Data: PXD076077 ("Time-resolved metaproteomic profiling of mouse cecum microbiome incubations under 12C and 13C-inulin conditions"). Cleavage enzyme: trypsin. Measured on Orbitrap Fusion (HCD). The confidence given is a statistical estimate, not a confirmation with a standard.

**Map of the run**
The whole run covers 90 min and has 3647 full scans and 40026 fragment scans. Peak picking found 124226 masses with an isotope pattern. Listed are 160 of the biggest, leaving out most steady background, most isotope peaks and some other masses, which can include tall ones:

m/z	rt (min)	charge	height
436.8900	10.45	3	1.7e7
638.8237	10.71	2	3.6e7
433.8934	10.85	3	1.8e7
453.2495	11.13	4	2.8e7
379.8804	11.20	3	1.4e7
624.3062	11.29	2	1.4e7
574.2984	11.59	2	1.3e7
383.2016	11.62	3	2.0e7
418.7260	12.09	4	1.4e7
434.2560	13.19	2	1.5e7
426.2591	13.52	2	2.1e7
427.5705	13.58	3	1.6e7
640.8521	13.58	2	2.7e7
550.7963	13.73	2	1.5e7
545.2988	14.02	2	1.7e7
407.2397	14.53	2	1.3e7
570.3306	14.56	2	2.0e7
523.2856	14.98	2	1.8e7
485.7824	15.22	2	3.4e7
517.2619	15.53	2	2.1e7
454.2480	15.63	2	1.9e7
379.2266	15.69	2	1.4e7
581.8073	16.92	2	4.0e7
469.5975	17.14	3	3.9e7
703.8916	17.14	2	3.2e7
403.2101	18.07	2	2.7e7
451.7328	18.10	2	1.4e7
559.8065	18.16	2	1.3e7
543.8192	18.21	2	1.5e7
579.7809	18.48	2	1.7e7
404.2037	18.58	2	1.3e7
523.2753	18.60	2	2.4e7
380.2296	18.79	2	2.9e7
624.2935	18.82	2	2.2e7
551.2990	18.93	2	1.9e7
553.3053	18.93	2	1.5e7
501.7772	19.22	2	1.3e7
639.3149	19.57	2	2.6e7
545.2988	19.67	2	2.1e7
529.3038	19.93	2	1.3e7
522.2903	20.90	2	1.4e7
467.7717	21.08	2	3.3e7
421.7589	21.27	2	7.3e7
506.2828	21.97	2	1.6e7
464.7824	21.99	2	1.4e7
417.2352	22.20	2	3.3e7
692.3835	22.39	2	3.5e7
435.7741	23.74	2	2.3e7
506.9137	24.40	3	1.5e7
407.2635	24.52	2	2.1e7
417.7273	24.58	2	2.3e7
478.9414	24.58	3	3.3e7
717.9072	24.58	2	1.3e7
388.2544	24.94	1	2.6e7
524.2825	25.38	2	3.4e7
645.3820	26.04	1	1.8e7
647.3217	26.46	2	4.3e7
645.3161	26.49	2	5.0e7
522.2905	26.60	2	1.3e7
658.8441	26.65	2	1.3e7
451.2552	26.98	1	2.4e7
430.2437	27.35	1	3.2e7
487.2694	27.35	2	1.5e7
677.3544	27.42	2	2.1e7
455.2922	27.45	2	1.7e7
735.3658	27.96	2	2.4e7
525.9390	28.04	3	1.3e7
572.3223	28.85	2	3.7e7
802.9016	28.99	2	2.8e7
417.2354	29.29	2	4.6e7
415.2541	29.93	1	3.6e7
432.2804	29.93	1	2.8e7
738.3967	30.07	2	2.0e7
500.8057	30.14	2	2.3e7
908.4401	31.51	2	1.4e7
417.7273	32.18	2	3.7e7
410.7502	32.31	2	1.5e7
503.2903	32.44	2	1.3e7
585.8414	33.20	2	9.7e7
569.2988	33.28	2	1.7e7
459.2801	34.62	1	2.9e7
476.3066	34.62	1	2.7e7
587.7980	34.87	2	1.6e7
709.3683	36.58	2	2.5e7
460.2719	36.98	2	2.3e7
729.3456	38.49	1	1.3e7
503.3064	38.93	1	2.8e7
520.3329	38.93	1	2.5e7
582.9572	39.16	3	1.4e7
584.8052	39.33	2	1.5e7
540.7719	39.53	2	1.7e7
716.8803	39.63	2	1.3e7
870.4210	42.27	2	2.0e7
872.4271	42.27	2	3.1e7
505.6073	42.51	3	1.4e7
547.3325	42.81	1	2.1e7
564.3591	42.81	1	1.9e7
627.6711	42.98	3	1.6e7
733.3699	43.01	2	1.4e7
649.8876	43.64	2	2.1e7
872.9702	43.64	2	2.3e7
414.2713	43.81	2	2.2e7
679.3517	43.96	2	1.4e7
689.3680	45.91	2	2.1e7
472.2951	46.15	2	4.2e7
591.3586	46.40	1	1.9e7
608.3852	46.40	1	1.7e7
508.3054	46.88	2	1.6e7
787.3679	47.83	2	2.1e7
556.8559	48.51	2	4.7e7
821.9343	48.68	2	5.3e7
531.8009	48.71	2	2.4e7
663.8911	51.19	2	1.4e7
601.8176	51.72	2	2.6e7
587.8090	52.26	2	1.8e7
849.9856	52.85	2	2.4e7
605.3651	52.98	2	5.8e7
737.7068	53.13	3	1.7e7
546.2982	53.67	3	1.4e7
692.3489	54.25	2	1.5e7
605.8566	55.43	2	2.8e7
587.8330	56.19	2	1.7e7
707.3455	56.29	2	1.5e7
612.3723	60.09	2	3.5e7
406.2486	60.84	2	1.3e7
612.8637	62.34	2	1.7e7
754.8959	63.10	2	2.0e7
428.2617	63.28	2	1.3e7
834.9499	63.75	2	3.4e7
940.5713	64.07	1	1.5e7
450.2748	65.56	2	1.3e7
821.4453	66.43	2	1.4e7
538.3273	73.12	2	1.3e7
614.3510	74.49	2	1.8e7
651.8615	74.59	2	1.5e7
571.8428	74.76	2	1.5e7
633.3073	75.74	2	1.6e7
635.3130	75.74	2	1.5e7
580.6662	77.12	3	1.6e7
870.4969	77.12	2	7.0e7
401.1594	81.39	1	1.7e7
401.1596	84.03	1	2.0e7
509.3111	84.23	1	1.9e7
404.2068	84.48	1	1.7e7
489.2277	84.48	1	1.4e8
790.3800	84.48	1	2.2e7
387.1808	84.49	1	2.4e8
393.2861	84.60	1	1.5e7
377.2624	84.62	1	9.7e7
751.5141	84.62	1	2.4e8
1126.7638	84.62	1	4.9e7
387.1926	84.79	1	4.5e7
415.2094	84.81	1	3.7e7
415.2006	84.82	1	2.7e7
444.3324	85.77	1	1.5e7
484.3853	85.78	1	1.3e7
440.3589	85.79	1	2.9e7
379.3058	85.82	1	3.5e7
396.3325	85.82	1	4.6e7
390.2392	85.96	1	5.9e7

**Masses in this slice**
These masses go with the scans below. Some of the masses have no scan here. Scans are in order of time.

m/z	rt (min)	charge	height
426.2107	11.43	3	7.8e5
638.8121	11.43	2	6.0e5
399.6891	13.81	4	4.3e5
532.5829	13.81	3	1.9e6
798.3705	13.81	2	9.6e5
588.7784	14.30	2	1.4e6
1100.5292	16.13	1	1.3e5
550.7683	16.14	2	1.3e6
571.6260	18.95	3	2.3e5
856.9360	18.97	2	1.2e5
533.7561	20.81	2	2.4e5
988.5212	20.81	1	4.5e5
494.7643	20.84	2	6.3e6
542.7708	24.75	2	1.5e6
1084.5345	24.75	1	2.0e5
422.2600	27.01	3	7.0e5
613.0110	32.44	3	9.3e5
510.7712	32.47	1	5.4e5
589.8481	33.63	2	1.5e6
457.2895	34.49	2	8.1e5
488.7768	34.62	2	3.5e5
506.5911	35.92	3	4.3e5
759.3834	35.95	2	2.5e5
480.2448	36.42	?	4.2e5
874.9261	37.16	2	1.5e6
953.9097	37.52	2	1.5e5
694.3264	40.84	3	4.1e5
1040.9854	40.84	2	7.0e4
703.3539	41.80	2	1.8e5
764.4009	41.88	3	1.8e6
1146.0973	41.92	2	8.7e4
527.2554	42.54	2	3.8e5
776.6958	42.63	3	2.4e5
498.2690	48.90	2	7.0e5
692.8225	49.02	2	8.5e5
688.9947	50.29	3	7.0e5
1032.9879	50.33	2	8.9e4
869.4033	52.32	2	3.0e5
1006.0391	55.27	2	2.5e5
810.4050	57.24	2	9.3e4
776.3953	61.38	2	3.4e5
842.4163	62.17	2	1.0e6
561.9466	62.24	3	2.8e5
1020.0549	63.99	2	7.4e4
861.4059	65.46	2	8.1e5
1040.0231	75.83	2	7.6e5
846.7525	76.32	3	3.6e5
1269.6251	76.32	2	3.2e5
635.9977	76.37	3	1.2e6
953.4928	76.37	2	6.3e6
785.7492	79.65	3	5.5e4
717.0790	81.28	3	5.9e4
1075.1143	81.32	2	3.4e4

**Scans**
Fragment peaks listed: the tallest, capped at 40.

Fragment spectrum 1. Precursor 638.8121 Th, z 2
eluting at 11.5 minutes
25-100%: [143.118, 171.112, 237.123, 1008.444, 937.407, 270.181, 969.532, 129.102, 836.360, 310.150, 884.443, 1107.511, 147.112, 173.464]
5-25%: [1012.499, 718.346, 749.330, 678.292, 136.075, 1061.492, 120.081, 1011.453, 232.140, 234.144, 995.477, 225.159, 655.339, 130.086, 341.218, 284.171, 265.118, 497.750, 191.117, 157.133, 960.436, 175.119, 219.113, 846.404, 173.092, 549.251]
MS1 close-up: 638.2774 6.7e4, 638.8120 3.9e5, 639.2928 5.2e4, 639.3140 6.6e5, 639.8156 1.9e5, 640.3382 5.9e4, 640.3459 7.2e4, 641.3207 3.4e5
Ranking:
- TYQTQLEEHK	0.99
Assignments: 129.102 -> y1-18, 130.086 -> y1-17, 136.075 -> imm. Y, 147.112 -> y1, 237.123 -> a2, 265.118 -> b2, 284.171 -> y2, 497.750 -> y8-18(2+), 655.339 -> y5, 846.404 -> b7-18, 884.443 -> y7, 995.477 -> y8-17, 1012.499 -> y8

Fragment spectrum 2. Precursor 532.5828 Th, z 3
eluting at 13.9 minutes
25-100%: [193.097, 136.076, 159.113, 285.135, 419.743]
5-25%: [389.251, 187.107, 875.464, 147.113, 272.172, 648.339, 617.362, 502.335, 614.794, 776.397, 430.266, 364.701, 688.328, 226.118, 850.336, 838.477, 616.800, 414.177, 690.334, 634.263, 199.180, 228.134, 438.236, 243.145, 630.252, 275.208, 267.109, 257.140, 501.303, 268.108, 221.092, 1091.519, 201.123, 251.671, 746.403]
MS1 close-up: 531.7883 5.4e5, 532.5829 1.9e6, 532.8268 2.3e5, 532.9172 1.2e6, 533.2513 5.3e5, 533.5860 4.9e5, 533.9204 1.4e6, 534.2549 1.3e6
Ranking:
- GYFHETDEDINKK	0.99
Assignments: 136.076 -> imm. Y, 147.113 -> y1, 193.097 -> a2, 221.092 -> b2, 228.134 -> int. IN, 243.145 -> int. NK, 251.671 -> y4(2+), 257.140 -> int. FH-28, 267.109 -> int. HE, 275.208 -> y2, 285.135 -> int. FH, 364.701 -> y6-18(2+), 389.251 -> y3, 414.177 -> int. FHE, 502.335 -> y4, 614.794 -> y10(2+), 617.362 -> y5, 634.263 -> b5, 688.328 -> y11(2+), 746.403 -> y6, 850.336 -> b7, 1091.519 -> y9
Probable second peptide in the scan: SVVQM[Oxidation]APSVK, 2+, precursor 531.29. Ions: 187.107 -> b2, 430.266 -> y4, 501.303 -> y5, 648.339 -> y6, 776.397 -> y7, 875.464 -> y8

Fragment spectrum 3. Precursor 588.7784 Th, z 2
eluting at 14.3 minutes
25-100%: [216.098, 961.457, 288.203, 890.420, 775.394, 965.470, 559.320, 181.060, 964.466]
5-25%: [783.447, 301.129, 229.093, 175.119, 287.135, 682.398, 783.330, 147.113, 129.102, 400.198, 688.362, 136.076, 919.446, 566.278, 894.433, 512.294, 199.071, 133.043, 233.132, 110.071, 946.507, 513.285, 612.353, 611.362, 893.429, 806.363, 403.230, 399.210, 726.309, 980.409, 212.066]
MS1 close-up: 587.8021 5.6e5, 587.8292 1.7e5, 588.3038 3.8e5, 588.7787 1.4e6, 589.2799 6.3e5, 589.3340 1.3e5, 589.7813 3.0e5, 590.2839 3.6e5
Ranking:
- SQADSEGVDIR	0.99
Assignments: 175.119 -> y1, 199.071 -> b2-17, 216.098 -> b2, 287.135 -> b3, 288.203 -> y2, 403.230 -> y3, 559.320 -> y5, 688.362 -> y6, 775.394 -> y7, 890.420 -> y8, 961.457 -> y9

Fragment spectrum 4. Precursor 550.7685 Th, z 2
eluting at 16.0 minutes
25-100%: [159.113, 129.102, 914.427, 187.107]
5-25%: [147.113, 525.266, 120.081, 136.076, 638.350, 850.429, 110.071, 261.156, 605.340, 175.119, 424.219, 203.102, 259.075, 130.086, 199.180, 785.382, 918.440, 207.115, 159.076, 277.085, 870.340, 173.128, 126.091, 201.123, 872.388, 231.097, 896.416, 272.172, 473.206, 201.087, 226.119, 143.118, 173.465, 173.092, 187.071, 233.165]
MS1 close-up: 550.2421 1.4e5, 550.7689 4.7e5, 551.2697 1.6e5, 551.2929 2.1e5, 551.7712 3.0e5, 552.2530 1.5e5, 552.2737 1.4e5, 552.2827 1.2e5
Ranking:
- SVEM[Oxidation]LTYNK	0.99
Assignments: 129.102 -> y1-18, 130.086 -> y1-17, 136.076 -> imm. Y, 147.113 -> y1, 159.113 -> a2, 187.107 -> b2, 259.075 -> int. EM[Oxidation]-18, 261.156 -> y2, 277.085 -> int. EM[Oxidation], 424.219 -> y3, 525.266 -> y4, 638.350 -> y5, 785.382 -> y6, 850.429 -> y7-64, 896.416 -> y7-18, 914.427 -> y7

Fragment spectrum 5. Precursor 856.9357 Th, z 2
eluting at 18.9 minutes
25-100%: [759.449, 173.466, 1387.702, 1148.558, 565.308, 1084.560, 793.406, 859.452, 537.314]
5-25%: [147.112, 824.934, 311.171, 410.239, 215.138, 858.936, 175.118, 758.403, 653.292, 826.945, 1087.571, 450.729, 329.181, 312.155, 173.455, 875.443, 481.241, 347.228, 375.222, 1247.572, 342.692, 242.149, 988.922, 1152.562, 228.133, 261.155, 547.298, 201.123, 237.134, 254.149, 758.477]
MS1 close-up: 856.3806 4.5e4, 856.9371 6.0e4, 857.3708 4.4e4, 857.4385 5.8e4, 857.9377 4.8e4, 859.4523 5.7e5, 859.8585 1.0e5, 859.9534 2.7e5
Ranking:
- AGVTVHPVIADSGTM[Oxidation]GGK	0.90
Assignments: 147.112 -> y1, 228.133 -> b3, 261.155 -> y3, 311.171 -> b4-18, 329.181 -> b4, 410.239 -> b5-18, 537.314 -> a6, 547.298 -> b6-18, 565.308 -> b6, 653.292 -> y7, 824.934 -> precursor-64(2+), 1084.560 -> y12-64, 1148.558 -> y12

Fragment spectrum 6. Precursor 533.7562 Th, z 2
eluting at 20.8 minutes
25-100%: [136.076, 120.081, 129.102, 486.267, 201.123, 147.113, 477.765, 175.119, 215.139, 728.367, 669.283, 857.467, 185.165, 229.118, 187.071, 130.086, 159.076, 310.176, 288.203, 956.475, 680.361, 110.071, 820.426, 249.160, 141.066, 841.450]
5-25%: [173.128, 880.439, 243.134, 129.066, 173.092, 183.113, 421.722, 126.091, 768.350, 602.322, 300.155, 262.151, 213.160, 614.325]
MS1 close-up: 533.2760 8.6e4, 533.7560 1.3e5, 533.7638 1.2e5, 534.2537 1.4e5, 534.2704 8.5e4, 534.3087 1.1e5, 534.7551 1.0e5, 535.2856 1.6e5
Ranking:
- ADAEAYLGEK	0.90
Assignments: 129.102 -> y1-18, 130.086 -> y1-17, 136.076 -> imm. Y, 147.113 -> y1, 159.076 -> a2, 187.071 -> b2, 300.155 -> int. LGE, 680.361 -> y6, 880.439 -> y8

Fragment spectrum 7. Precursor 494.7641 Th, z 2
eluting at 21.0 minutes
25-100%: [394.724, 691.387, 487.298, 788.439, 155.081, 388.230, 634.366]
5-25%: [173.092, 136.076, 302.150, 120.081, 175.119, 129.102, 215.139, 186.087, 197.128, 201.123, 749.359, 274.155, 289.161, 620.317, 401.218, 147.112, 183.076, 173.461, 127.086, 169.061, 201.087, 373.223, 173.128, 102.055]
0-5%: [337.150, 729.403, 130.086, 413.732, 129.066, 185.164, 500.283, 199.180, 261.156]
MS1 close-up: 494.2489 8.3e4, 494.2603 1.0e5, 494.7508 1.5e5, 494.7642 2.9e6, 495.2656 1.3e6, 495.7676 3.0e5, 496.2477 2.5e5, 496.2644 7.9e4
Ranking:
- EAPGFVVNR	0.99
Assignments: 102.055 -> a1, 120.081 -> imm. F, 127.086 -> int. PG-28, 155.081 -> int. PG, 173.092 -> a2, 175.119 -> y1, 183.076 -> b2-18, 201.087 -> b2, 289.161 -> y2, 302.150 -> int. PGF, 337.150 -> b4-18, 388.230 -> y3, 394.724 -> y7(2+), 401.218 -> int. PGFV, 487.298 -> y4, 500.283 -> int. PGFVV, 634.366 -> y5, 691.387 -> y6, 788.439 -> y7

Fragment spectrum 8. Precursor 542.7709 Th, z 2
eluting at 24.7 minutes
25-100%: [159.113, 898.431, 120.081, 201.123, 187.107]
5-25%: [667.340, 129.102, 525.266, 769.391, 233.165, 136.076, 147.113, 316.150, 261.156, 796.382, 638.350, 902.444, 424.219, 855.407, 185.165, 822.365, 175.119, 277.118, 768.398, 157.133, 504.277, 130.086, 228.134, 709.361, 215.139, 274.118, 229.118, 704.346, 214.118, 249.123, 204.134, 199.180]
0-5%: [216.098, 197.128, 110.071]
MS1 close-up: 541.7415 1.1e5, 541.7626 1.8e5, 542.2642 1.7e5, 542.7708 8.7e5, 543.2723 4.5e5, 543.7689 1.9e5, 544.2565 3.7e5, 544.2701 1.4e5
Relative to scan 4, the neutral mass is about 16.00 Da lighter. Recurring here: scan 4's b2, y1, y2, y3, y4 and y5. Shifted by that mass: that scan's y6 to 769.391, y7 to 898.431.
Ranking:
- SVEMLTYNK	0.99
Assignments: 129.102 -> y1-18, 130.086 -> y1-17, 136.076 -> imm. Y, 147.113 -> y1, 159.113 -> a2, 187.107 -> b2, 197.128 -> int. LT-18, 201.123 -> int. VE-28, 215.139 -> int. LT, 229.118 -> int. VE, 261.156 -> y2, 316.150 -> b3, 424.219 -> y3, 525.266 -> y4, 638.350 -> y5, 769.391 -> y6, 898.431 -> y7

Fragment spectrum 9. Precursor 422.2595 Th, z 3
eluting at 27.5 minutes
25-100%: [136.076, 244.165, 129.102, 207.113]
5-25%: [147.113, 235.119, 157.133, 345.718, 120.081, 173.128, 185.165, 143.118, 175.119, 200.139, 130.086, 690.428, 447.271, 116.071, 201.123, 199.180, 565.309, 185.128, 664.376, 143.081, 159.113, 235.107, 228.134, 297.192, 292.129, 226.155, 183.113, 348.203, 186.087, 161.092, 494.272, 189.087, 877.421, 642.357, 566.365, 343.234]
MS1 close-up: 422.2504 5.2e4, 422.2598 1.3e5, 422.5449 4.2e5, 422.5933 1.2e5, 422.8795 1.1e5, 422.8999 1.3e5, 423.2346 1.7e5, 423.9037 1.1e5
Ranking:
- KPINIPAGVEVK	0.90
Assignments: 129.102 -> y1-18, 130.086 -> y1-17, 147.113 -> y1, 226.155 -> b2, 566.365 -> b5

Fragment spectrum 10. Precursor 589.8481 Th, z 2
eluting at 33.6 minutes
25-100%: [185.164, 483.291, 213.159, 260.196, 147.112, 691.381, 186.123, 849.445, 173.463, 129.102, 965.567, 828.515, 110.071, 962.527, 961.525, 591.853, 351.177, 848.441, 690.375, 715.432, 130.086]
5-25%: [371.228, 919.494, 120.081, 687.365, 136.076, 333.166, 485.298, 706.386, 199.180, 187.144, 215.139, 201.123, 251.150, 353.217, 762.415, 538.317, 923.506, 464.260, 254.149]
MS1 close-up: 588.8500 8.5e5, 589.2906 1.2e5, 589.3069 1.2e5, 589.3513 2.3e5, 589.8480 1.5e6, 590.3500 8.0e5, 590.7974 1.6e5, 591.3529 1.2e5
Ranking:
- NVHINIVEIK	0.99
Assignments: 110.071 -> imm. H, 129.102 -> y1-18, 130.086 -> y1-17, 147.112 -> y1, 185.164 -> int. IV-28, 186.123 -> a2, 213.159 -> int. IV, 251.150 -> int. HI, 260.196 -> y2, 333.166 -> b3-18, 351.177 -> b3, 371.228 -> y3-18, 464.260 -> b4, 483.291 -> y8(2+), 691.381 -> b6, 715.432 -> y6, 828.515 -> y7, 919.494 -> b8, 965.567 -> y8

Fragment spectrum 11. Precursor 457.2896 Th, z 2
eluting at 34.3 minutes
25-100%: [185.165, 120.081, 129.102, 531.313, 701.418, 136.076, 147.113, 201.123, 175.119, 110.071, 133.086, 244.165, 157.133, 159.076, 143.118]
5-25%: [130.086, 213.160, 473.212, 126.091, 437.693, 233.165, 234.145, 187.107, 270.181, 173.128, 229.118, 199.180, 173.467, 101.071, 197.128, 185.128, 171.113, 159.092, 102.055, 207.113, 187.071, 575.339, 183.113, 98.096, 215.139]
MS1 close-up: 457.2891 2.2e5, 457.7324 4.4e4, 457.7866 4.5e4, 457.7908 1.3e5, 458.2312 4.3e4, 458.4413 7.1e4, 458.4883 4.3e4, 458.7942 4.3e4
Ranking:
- LVGIPSSIK	0.95
Assignments: 129.102 -> y1-18, 130.086 -> y1-17, 147.113 -> y1, 185.165 -> a2, 213.160 -> b2, 270.181 -> b3, 531.313 -> y5, 701.418 -> y7

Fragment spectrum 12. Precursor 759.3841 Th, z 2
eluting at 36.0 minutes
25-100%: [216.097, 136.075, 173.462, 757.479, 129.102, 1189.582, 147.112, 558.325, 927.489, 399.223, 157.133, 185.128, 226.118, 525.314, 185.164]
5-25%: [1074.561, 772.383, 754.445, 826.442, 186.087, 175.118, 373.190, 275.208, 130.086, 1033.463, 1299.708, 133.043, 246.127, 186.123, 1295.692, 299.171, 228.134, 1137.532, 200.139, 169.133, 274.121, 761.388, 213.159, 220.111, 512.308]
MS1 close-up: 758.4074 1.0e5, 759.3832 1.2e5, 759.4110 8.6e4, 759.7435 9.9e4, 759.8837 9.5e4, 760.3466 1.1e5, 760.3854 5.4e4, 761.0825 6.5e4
Ranking:
- TNIDFTSVDHQIK	0.99
Assignments: 129.102 -> y1-18, 130.086 -> y1-17, 147.112 -> y1, 216.097 -> b2, 525.314 -> y4, 826.442 -> y7, 927.489 -> y8, 1074.561 -> y9, 1189.582 -> y10

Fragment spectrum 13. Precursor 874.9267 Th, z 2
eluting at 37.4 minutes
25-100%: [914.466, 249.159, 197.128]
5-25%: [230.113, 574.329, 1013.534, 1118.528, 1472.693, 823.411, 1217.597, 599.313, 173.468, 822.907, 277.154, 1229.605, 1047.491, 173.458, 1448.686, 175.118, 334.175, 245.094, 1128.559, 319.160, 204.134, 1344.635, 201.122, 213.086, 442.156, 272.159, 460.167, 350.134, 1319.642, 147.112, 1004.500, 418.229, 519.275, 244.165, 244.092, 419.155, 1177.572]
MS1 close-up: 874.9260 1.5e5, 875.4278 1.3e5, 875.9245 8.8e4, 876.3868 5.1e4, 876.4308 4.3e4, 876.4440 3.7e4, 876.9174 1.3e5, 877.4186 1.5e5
Ranking:
- YIGADTDVPAGDIGTGAR	0.99
Assignments: 175.118 -> y1, 197.128 -> int. VP, 230.113 -> int. TGA, 244.092 -> int. GAD, 249.159 -> a2, 272.159 -> int. IGT, 277.154 -> b2, 334.175 -> b3, 574.329 -> y6, 914.466 -> y10, 1013.534 -> y11, 1128.559 -> y12, 1229.605 -> y13, 1344.635 -> y14, 1472.693 -> y16

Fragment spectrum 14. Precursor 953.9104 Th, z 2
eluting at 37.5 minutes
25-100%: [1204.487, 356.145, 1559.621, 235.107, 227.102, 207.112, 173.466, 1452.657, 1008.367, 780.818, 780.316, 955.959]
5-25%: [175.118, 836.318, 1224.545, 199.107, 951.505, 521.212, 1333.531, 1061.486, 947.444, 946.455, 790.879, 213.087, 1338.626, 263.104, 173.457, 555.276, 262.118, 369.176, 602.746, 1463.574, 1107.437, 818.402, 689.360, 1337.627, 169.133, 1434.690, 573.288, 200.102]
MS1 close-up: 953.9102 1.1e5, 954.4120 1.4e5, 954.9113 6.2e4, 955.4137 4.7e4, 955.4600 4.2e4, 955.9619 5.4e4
Ranking:
- AYIPEEPVGDAEDC[Carbamidomethyl]ADR	0.99
Assignments: 175.118 -> y1, 199.107 -> int. PE-28, 207.112 -> a2, 227.102 -> int. PE, 235.107 -> b2, 356.145 -> int. PEE, 369.176 -> int. PVGD, 521.212 -> y4, 602.746 -> y11(2+), 780.316 -> y14(2+), 780.818 -> y14(2+)+i, 836.318 -> y7, 1008.367 -> y9, 1107.437 -> y10, 1204.487 -> y11, 1333.531 -> y12, 1559.621 -> y14

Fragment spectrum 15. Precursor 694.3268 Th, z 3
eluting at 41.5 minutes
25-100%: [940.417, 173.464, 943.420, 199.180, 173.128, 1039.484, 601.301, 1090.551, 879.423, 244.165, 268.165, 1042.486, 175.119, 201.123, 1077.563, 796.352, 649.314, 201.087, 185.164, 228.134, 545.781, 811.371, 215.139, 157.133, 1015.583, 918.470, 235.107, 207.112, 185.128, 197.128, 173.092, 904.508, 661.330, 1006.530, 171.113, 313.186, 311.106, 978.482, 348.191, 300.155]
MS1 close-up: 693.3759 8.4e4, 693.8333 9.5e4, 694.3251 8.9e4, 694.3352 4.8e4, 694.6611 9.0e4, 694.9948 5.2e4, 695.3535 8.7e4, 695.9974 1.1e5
Ranking:
- GIHPDYQEVVFM[Oxidation]DSATGAK	0.90
Assignments: 171.113 -> b2, 201.123 -> y2-17, 649.314 -> y7, 796.352 -> y8, 811.371 -> b7, 879.423 -> y9-64, 940.417 -> b8, 943.420 -> y9, 978.482 -> y10-64, 1039.484 -> b9, 1042.486 -> y10, 1077.563 -> y11-64

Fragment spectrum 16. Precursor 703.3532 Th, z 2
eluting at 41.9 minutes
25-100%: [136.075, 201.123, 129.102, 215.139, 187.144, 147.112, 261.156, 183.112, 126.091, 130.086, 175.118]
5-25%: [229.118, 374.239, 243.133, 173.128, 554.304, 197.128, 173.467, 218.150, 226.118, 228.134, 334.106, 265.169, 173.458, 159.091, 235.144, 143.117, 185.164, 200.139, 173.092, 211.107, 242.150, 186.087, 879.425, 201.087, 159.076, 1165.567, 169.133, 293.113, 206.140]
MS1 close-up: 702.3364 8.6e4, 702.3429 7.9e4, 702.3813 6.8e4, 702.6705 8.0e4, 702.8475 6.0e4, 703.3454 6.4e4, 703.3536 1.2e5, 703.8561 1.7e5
Ranking:
- ELVNAAYYTAYK	0.65
- KENTVIVDGMGDK	0.05
Different peptides fit this precursor.
Assignments, taking the likeliest candidate: 129.102 -> y1-18, 130.086 -> y1-17, 136.075 -> imm. Y, 147.112 -> y1, 215.139 -> a2, 243.133 -> b2, 879.425 -> y7

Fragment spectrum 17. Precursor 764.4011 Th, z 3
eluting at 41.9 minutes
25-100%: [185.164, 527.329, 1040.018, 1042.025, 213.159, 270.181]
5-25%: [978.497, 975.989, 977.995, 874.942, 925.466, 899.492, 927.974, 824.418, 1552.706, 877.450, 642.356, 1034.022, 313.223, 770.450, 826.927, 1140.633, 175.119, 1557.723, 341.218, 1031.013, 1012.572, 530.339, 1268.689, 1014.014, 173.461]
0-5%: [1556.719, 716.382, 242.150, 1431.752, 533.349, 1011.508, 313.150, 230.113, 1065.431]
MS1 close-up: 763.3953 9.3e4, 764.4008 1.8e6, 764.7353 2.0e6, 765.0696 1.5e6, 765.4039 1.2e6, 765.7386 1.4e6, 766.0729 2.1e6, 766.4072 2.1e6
Ranking:
- VIGATTTSEYQQIEKDPALAR	0.99
Assignments: 175.119 -> y1, 185.164 -> a2, 213.159 -> b2, 230.113 -> int. GAT, 242.150 -> int. QI, 270.181 -> b3, 313.223 -> a4, 341.218 -> b4, 527.329 -> y5, 642.356 -> y6, 716.382 -> y12(2+), 770.450 -> y7, 824.418 -> y14(2+), 874.942 -> y15(2+), 899.492 -> y8, 925.466 -> y16(2+), 975.989 -> y17(2+), 1011.508 -> y18(2+), 1012.572 -> y9, 1031.013 -> y19-18(2+), 1040.018 -> y19(2+), 1140.633 -> y10, 1268.689 -> y11, 1431.752 -> y12

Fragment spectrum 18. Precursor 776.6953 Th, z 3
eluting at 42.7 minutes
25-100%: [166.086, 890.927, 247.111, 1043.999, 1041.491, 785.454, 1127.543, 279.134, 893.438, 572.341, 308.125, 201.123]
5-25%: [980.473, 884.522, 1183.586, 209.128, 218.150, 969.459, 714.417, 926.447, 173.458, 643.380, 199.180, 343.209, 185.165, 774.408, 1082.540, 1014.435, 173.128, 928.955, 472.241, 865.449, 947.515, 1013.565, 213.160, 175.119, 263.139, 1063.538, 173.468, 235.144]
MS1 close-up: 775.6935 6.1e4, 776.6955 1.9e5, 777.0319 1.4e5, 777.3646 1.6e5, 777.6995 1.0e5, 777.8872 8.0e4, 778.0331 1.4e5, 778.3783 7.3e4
Ranking:
- VM[Oxidation]TEAPTQELADKYC[Carbamidomethyl]EEVAK	0.60
Assignments: 201.123 -> y2-17, 218.150 -> y2, 247.111 -> b2, 472.241 -> int. TQEL, 890.927 -> y15(2+), 926.447 -> y16(2+), 1041.491 -> y18(2+)

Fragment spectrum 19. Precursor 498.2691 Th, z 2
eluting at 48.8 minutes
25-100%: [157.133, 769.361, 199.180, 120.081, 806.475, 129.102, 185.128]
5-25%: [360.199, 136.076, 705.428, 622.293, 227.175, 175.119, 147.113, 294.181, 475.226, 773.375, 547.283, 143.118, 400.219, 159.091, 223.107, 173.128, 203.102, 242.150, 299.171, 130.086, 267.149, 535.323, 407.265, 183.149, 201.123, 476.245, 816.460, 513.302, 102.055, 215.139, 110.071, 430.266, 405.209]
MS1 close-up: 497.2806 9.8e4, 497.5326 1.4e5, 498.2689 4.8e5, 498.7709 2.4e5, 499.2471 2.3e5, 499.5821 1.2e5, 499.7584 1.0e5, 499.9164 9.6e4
Ranking:
- LIFFDQGR	0.98
Assignments: 120.081 -> imm. F, 175.119 -> y1, 199.180 -> a2, 227.175 -> b2, 360.199 -> y3, 475.226 -> y4, 622.293 -> y5, 769.361 -> y6

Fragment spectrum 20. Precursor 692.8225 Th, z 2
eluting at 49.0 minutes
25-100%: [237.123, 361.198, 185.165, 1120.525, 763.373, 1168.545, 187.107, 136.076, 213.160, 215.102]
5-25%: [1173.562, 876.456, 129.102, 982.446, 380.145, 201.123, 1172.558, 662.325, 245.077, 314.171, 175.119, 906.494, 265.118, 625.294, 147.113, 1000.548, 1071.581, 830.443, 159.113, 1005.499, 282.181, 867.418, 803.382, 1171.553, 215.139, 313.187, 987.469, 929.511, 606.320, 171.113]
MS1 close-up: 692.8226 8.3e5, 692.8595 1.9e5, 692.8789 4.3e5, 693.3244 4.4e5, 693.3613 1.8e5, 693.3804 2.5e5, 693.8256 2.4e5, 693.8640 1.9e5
Ranking:
- TYDELTSVDWR	0.99
Assignments: 136.076 -> imm. Y, 159.113 -> int. SV-28, 175.119 -> y1, 187.107 -> int. SV, 215.102 -> int. VD, 215.139 -> int. LT, 237.123 -> a2, 245.077 -> int. DE, 265.118 -> b2, 361.198 -> y2, 380.145 -> b3, 662.325 -> y5, 763.373 -> y6, 876.456 -> y7, 1005.499 -> y8, 1120.525 -> y9

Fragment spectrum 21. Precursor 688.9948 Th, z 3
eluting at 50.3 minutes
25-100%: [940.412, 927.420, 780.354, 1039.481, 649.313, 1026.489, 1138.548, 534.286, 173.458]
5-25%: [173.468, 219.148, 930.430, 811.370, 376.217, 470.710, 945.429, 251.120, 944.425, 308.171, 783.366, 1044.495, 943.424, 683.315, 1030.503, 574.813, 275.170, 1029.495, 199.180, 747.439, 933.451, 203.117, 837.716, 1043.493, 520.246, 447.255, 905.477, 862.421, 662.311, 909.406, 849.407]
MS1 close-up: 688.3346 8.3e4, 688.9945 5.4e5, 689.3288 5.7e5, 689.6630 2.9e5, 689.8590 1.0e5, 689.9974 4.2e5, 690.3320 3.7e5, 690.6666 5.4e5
Against scan 15, this peptide measures about 16.00 Da lighter. The peaks in common include that scan's b7, b8, b9 and y7. Shifted by that mass: scan 15's y8 to 780.354, y9 to 927.420, y10 to 1026.489.
Ranking:
- GIHPDYQEVVFMDSATGAK	0.99
Assignments: 203.117 -> b4(2+), 275.170 -> y3, 308.171 -> b3, 376.217 -> y4, 447.255 -> y5, 470.710 -> b8(2+), 520.246 -> b5, 534.286 -> y6, 649.313 -> y7, 683.315 -> b6, 780.354 -> y8, 811.370 -> b7, 909.406 -> y9-18, 927.420 -> y9, 940.412 -> b8, 1026.489 -> y10, 1039.481 -> b9, 1138.548 -> b10

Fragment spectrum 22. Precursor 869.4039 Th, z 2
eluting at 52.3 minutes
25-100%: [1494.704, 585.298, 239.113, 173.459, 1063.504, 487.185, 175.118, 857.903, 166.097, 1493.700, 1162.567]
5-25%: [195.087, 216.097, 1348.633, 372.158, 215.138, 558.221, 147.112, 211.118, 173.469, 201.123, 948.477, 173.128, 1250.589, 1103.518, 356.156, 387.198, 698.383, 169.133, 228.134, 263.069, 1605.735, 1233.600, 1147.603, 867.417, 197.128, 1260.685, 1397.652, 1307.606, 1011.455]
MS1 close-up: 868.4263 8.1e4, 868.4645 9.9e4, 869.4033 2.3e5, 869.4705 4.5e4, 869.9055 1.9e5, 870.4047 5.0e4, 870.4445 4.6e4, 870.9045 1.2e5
Ranking:
- ELM[Oxidation]DAVDSYIPTPDR	0.99
Assignments: 175.118 -> y1, 215.138 -> a2, 372.158 -> b3-18, 387.198 -> y3, 487.185 -> b4-18, 558.221 -> b5-18, 585.298 -> y5, 698.383 -> y6, 948.477 -> y8, 1063.504 -> y9, 1162.567 -> y10, 1233.600 -> y11, 1348.633 -> y12

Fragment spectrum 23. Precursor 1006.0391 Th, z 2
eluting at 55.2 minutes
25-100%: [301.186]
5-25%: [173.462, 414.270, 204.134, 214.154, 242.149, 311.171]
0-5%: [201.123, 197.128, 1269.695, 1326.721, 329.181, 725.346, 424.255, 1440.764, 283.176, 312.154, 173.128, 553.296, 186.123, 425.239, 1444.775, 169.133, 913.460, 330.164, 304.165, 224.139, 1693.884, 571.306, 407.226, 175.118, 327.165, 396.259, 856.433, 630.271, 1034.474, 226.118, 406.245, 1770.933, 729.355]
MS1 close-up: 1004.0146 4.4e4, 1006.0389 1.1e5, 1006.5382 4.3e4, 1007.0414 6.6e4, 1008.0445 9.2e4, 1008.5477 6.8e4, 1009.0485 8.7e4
Ranking:
- QISLENGPQTSTDLIIPGK	0.90
Assignments: 173.128 -> int. IS-28, 186.123 -> y2-18, 201.123 -> int. IS, 204.134 -> y2, 214.154 -> a2, 224.139 -> b2-18, 226.118 -> int. PQ, 242.149 -> b2, 283.176 -> y3-18, 301.186 -> y3, 311.171 -> b3-18, 312.154 -> b3-17, 327.165 -> int. PQT, 329.181 -> b3, 330.164 -> int. SLE, 396.259 -> y4-18, 414.270 -> y4, 424.255 -> b4-18, 425.239 -> b4-17, 553.296 -> b5-18, 571.306 -> b5, 630.271 -> int. PQTSTD, 725.346 -> b7-17, 1269.695 -> y12, 1326.721 -> y13, 1440.764 -> y14

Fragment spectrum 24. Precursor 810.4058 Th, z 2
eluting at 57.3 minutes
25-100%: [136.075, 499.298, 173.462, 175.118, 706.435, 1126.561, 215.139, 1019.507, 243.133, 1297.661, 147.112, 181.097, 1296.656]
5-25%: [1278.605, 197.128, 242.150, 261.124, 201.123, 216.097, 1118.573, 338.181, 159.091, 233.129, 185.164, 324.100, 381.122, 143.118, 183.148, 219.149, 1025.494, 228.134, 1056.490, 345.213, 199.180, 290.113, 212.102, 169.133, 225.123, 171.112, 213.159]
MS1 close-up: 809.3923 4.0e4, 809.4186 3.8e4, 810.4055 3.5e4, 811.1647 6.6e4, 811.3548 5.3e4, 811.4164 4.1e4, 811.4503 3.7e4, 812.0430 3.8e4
Ranking:
- ELVC[Carbamidomethyl]VC[Carbamidomethyl]NFVPVQR	0.99
Assignments: 175.118 -> y1, 215.139 -> a2, 225.123 -> b2-18, 243.133 -> b2, 499.298 -> y4, 1019.507 -> y8, 1118.573 -> y9, 1278.605 -> y10

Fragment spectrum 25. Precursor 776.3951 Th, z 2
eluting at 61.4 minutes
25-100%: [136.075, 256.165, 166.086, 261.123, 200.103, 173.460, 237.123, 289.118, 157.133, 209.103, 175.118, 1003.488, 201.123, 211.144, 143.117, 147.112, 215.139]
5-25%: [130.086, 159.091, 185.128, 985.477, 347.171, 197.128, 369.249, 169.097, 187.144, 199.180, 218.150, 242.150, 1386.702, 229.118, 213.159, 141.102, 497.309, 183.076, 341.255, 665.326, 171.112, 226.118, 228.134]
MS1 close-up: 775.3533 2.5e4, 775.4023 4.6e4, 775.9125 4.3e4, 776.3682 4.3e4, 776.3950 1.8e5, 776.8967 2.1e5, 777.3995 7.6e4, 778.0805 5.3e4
Ranking:
- VGVIGAGTM[Oxidation]GSGIAQAF	0.90
Assignments: 166.086 -> y1, 237.123 -> y2, 242.150 -> int. IGA, 256.165 -> b3, 341.255 -> a4, 347.171 -> y3-18, 369.249 -> b4, 497.309 -> b6, 985.477 -> b12-18, 1003.488 -> b12, 1386.702 -> b16

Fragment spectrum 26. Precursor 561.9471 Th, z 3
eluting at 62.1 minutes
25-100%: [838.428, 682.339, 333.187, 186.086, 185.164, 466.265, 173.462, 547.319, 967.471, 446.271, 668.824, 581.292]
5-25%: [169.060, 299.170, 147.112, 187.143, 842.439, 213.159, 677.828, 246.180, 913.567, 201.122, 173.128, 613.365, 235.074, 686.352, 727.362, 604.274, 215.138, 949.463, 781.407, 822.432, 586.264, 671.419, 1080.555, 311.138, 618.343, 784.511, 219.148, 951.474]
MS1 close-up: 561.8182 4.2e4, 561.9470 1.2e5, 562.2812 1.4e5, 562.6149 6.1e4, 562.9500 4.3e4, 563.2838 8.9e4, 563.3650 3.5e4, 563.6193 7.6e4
Ranking:
- ANLASM[Oxidation]IEGVTDGYVK	0.99
Assignments: 147.112 -> y1, 169.060 -> b2-17, 173.128 -> int. VT-28, 186.086 -> b2, 201.122 -> int. VT, 235.074 -> int. SM[Oxidation], 246.180 -> y2, 299.170 -> b3, 466.265 -> y4, 581.292 -> y5, 586.264 -> b6-18, 604.274 -> b6, 682.339 -> y6, 781.407 -> y7, 838.428 -> y8, 949.463 -> y9-18, 967.471 -> y9, 1080.555 -> y10

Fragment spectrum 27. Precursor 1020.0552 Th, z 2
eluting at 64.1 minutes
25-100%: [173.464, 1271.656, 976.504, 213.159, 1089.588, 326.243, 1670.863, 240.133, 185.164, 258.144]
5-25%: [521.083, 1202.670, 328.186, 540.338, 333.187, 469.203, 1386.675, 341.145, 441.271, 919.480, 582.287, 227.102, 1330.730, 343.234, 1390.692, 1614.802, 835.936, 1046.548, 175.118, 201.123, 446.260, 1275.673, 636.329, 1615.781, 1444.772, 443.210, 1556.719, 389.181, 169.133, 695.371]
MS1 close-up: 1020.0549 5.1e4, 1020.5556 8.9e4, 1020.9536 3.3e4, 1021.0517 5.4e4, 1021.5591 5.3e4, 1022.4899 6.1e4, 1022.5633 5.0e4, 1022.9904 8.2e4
Ranking:
- VLIVDIDPQGNATSGLGIEK	0.90
Assignments: 185.164 -> a2, 213.159 -> b2, 258.144 -> y2-18, 326.243 -> b3, 328.186 -> int. IVD, 341.145 -> int. DPQ, 441.271 -> int. LIVD, 443.210 -> int. VDID, 446.260 -> y4, 540.338 -> b5, 636.329 -> y13(2+), 1046.548 -> y11, 1271.656 -> y13, 1386.675 -> y14, 1614.802 -> y16

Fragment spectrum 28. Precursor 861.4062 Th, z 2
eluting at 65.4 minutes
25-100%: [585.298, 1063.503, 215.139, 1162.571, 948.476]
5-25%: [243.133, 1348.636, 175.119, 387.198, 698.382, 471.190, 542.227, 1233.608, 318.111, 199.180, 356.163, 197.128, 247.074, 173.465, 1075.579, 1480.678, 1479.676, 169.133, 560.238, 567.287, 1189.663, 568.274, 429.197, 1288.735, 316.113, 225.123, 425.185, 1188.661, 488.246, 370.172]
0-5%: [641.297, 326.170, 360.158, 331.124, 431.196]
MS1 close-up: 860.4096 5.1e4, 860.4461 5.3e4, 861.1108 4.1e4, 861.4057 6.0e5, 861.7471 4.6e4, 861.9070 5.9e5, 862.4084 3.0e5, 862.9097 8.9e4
Relative to scan 22, this peptide measures about 16.00 Da lighter. Shared peaks include that scan's y3, y5, y6, y8, y9, y10, y11 and y12.
Ranking:
- ELMDAVDSYIPTPDR	0.99
Assignments: 175.119 -> y1, 215.139 -> a2, 225.123 -> b2-18, 243.133 -> b2, 247.074 -> int. MD, 318.111 -> int. MDA, 356.163 -> b3-18, 360.158 -> int. LMD, 370.172 -> y3-17, 387.198 -> y3, 431.196 -> int. LMDA, 471.190 -> b4-18, 488.246 -> y4, 542.227 -> b5-18, 560.238 -> b5, 567.287 -> y5-18, 568.274 -> y5-17, 585.298 -> y5, 641.297 -> b6-18, 698.382 -> y6, 948.476 -> y8, 1063.503 -> y9, 1162.571 -> y10, 1233.608 -> y11, 1348.636 -> y12, 1479.676 -> y13, 1480.678 -> y13+i

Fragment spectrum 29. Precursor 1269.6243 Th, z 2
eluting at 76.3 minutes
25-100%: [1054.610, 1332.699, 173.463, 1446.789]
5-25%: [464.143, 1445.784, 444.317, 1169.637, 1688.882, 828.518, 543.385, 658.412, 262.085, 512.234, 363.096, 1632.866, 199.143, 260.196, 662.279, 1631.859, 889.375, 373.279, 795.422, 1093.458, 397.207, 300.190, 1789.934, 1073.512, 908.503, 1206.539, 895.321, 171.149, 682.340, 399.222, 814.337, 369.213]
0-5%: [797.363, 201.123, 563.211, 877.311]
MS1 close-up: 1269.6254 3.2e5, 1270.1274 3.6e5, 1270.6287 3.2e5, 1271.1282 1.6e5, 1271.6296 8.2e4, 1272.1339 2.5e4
Ranking:
- VVTC[Carbamidomethyl]SDSTGWIYDPEGIDVALLK	0.99
Assignments: 171.149 -> a2, 199.143 -> b2, 201.123 -> int. VT, 260.196 -> y2, 262.085 -> int. TC[Carbamidomethyl], 300.190 -> b3, 363.096 -> int. C[Carbamidomethyl]SD, 373.279 -> y3, 397.207 -> int. PEGI, 399.222 -> int. IDVA, 444.317 -> y4, 464.143 -> int. TC[Carbamidomethyl]SD, 512.234 -> int. PEGID, 543.385 -> y5, 658.412 -> y6, 662.279 -> b6, 828.518 -> y8, 889.375 -> b9-18, 1054.610 -> y10, 1093.458 -> b10, 1169.637 -> y11, 1206.539 -> b11, 1332.699 -> y12, 1445.784 -> y13, 1446.789 -> y13+i, 1631.859 -> y14, 1632.866 -> y14+i, 1688.882 -> y15, 1789.934 -> y16

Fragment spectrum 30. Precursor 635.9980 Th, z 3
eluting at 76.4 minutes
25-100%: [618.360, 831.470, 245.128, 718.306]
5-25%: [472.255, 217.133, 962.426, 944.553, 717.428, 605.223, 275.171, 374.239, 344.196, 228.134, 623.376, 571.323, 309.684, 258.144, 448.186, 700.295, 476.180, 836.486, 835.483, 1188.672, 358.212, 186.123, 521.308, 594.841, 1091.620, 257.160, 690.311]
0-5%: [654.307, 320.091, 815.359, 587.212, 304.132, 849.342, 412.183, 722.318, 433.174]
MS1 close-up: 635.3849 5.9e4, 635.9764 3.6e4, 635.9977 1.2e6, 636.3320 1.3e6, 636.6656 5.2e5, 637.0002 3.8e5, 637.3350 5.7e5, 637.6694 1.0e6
Ranking:
- GDM[Oxidation]GVEIPFINVPFVQK	0.99
Assignments: 217.133 -> int. PF-28, 228.134 -> int. IN, 245.128 -> int. PF, 257.160 -> y2-18, 258.144 -> y2-17, 275.171 -> y2, 304.132 -> int. M[Oxidation]GV, 309.684 -> y5(2+), 320.091 -> b3, 344.196 -> int. VPF, 358.212 -> int. IPF, 374.239 -> y3, 412.183 -> b5-64, 433.174 -> int. M[Oxidation]GVE, 448.186 -> a5, 472.255 -> int. PFIN, 476.180 -> b5, 521.308 -> y4, 571.323 -> int. PFINV, 587.212 -> b6-18, 594.841 -> y10(2+), 605.223 -> b6, 618.360 -> y5, 654.307 -> b7-64, 690.311 -> a7, 700.295 -> b7-18, 717.428 -> y6, 718.306 -> b7, 815.359 -> b8, 831.470 -> y7, 944.553 -> y8, 962.426 -> b9, 1091.620 -> y9, 1188.672 -> y10

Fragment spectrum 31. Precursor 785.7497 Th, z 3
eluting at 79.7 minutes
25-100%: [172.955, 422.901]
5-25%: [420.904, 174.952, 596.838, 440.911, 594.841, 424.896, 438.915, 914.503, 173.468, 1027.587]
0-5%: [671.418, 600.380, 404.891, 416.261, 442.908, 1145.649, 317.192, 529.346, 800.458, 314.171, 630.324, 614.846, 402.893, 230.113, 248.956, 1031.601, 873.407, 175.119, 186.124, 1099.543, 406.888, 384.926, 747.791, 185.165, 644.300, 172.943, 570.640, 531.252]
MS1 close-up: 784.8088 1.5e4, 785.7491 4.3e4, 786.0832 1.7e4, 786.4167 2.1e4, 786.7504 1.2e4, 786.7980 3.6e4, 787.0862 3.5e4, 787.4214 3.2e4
Ranking:
- QTPGFVGADLENVLNEAALVAAR	0.90
Assignments: 175.119 -> y1, 230.113 -> b2, 317.192 -> y3, 416.261 -> y4, 529.346 -> y5, 531.252 -> b5, 600.380 -> y6, 630.324 -> b6, 671.418 -> y7, 800.458 -> y8, 873.407 -> b9, 914.503 -> y9, 1027.587 -> y10

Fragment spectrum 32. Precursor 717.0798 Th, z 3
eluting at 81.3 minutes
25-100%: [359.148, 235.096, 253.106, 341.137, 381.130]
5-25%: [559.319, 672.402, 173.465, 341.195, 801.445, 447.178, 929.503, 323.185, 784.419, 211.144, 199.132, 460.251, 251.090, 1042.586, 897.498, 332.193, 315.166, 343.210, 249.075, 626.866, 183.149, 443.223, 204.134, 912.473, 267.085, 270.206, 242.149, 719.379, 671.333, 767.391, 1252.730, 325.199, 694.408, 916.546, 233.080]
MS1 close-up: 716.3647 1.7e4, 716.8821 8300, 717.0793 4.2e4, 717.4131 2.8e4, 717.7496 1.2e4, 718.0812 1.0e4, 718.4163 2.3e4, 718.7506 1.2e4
Ranking:
- ISNIQDILPLLQEIVQQGK	0.99
Assignments: 204.134 -> y2, 315.166 -> b3, 332.193 -> y3, 443.223 -> y4-17, 460.251 -> y4, 559.319 -> y5, 626.866 -> y11(2+), 671.333 -> b6, 672.402 -> y6, 694.408 -> int. PLLQEI, 767.391 -> b7-17, 784.419 -> b7, 801.445 -> y7, 897.498 -> b8, 912.473 -> y8-17, 929.503 -> y8, 1042.586 -> y9, 1252.730 -> y11

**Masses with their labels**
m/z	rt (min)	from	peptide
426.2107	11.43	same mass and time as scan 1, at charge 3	TYQTQLEEHK
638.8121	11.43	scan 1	TYQTQLEEHK
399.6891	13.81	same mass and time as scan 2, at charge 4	GYFHETDEDINKK
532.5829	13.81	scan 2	GYFHETDEDINKK
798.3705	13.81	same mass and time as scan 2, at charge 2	GYFHETDEDINKK
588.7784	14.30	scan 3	SQADSEGVDIR
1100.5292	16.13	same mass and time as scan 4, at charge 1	SVEM[Oxidation]LTYNK
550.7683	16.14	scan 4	SVEM[Oxidation]LTYNK
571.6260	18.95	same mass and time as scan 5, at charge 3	AGVTVHPVIADSGTM[Oxidation]GGK
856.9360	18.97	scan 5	AGVTVHPVIADSGTM[Oxidation]GGK
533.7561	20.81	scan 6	ADAEAYLGEK
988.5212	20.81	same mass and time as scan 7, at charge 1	EAPGFVVNR
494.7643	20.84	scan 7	EAPGFVVNR
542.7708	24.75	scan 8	SVEMLTYNK
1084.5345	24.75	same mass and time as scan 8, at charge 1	SVEMLTYNK
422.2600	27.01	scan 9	KPINIPAGVEVK
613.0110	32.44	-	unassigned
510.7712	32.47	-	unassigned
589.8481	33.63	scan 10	NVHINIVEIK
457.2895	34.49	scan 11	LVGIPSSIK
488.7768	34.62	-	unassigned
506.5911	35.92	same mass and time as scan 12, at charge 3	TNIDFTSVDHQIK
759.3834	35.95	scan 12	TNIDFTSVDHQIK
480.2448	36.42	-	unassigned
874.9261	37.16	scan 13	YIGADTDVPAGDIGTGAR
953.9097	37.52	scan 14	AYIPEEPVGDAEDC[Carbamidomethyl]ADR
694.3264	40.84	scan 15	GIHPDYQEVVFM[Oxidation]DSATGAK
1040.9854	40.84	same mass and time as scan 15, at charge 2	GIHPDYQEVVFM[Oxidation]DSATGAK
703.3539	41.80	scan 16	ELVNAAYYTAYK (uncertain)
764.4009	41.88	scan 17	VIGATTTSEYQQIEKDPALAR
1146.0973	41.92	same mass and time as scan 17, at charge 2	VIGATTTSEYQQIEKDPALAR
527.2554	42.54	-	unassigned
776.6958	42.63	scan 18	VM[Oxidation]TEAPTQELADKYC[Carbamidomethyl]EEVAK (uncertain)
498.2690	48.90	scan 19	LIFFDQGR
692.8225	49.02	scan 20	TYDELTSVDWR
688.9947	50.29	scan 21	GIHPDYQEVVFMDSATGAK
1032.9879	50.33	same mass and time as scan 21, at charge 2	GIHPDYQEVVFMDSATGAK
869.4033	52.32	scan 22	ELM[Oxidation]DAVDSYIPTPDR
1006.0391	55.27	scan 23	QISLENGPQTSTDLIIPGK
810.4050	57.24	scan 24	ELVC[Carbamidomethyl]VC[Carbamidomethyl]NFVPVQR
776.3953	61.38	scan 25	VGVIGAGTM[Oxidation]GSGIAQAF
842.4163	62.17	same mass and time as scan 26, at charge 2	ANLASM[Oxidation]IEGVTDGYVK
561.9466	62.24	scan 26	ANLASM[Oxidation]IEGVTDGYVK
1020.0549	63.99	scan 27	VLIVDIDPQGNATSGLGIEK
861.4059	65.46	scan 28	ELMDAVDSYIPTPDR
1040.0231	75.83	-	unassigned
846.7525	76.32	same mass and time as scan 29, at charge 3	VVTC[Carbamidomethyl]SDSTGWIYDPEGIDVALLK
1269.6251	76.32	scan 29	VVTC[Carbamidomethyl]SDSTGWIYDPEGIDVALLK
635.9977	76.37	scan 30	GDM[Oxidation]GVEIPFINVPFVQK
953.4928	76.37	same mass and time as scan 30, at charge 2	GDM[Oxidation]GVEIPFINVPFVQK
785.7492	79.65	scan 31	QTPGFVGADLENVLNEAALVAAR
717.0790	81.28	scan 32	ISNIQDILPLLQEIVQQGK
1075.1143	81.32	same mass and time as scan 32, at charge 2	ISNIQDILPLLQEIVQQGK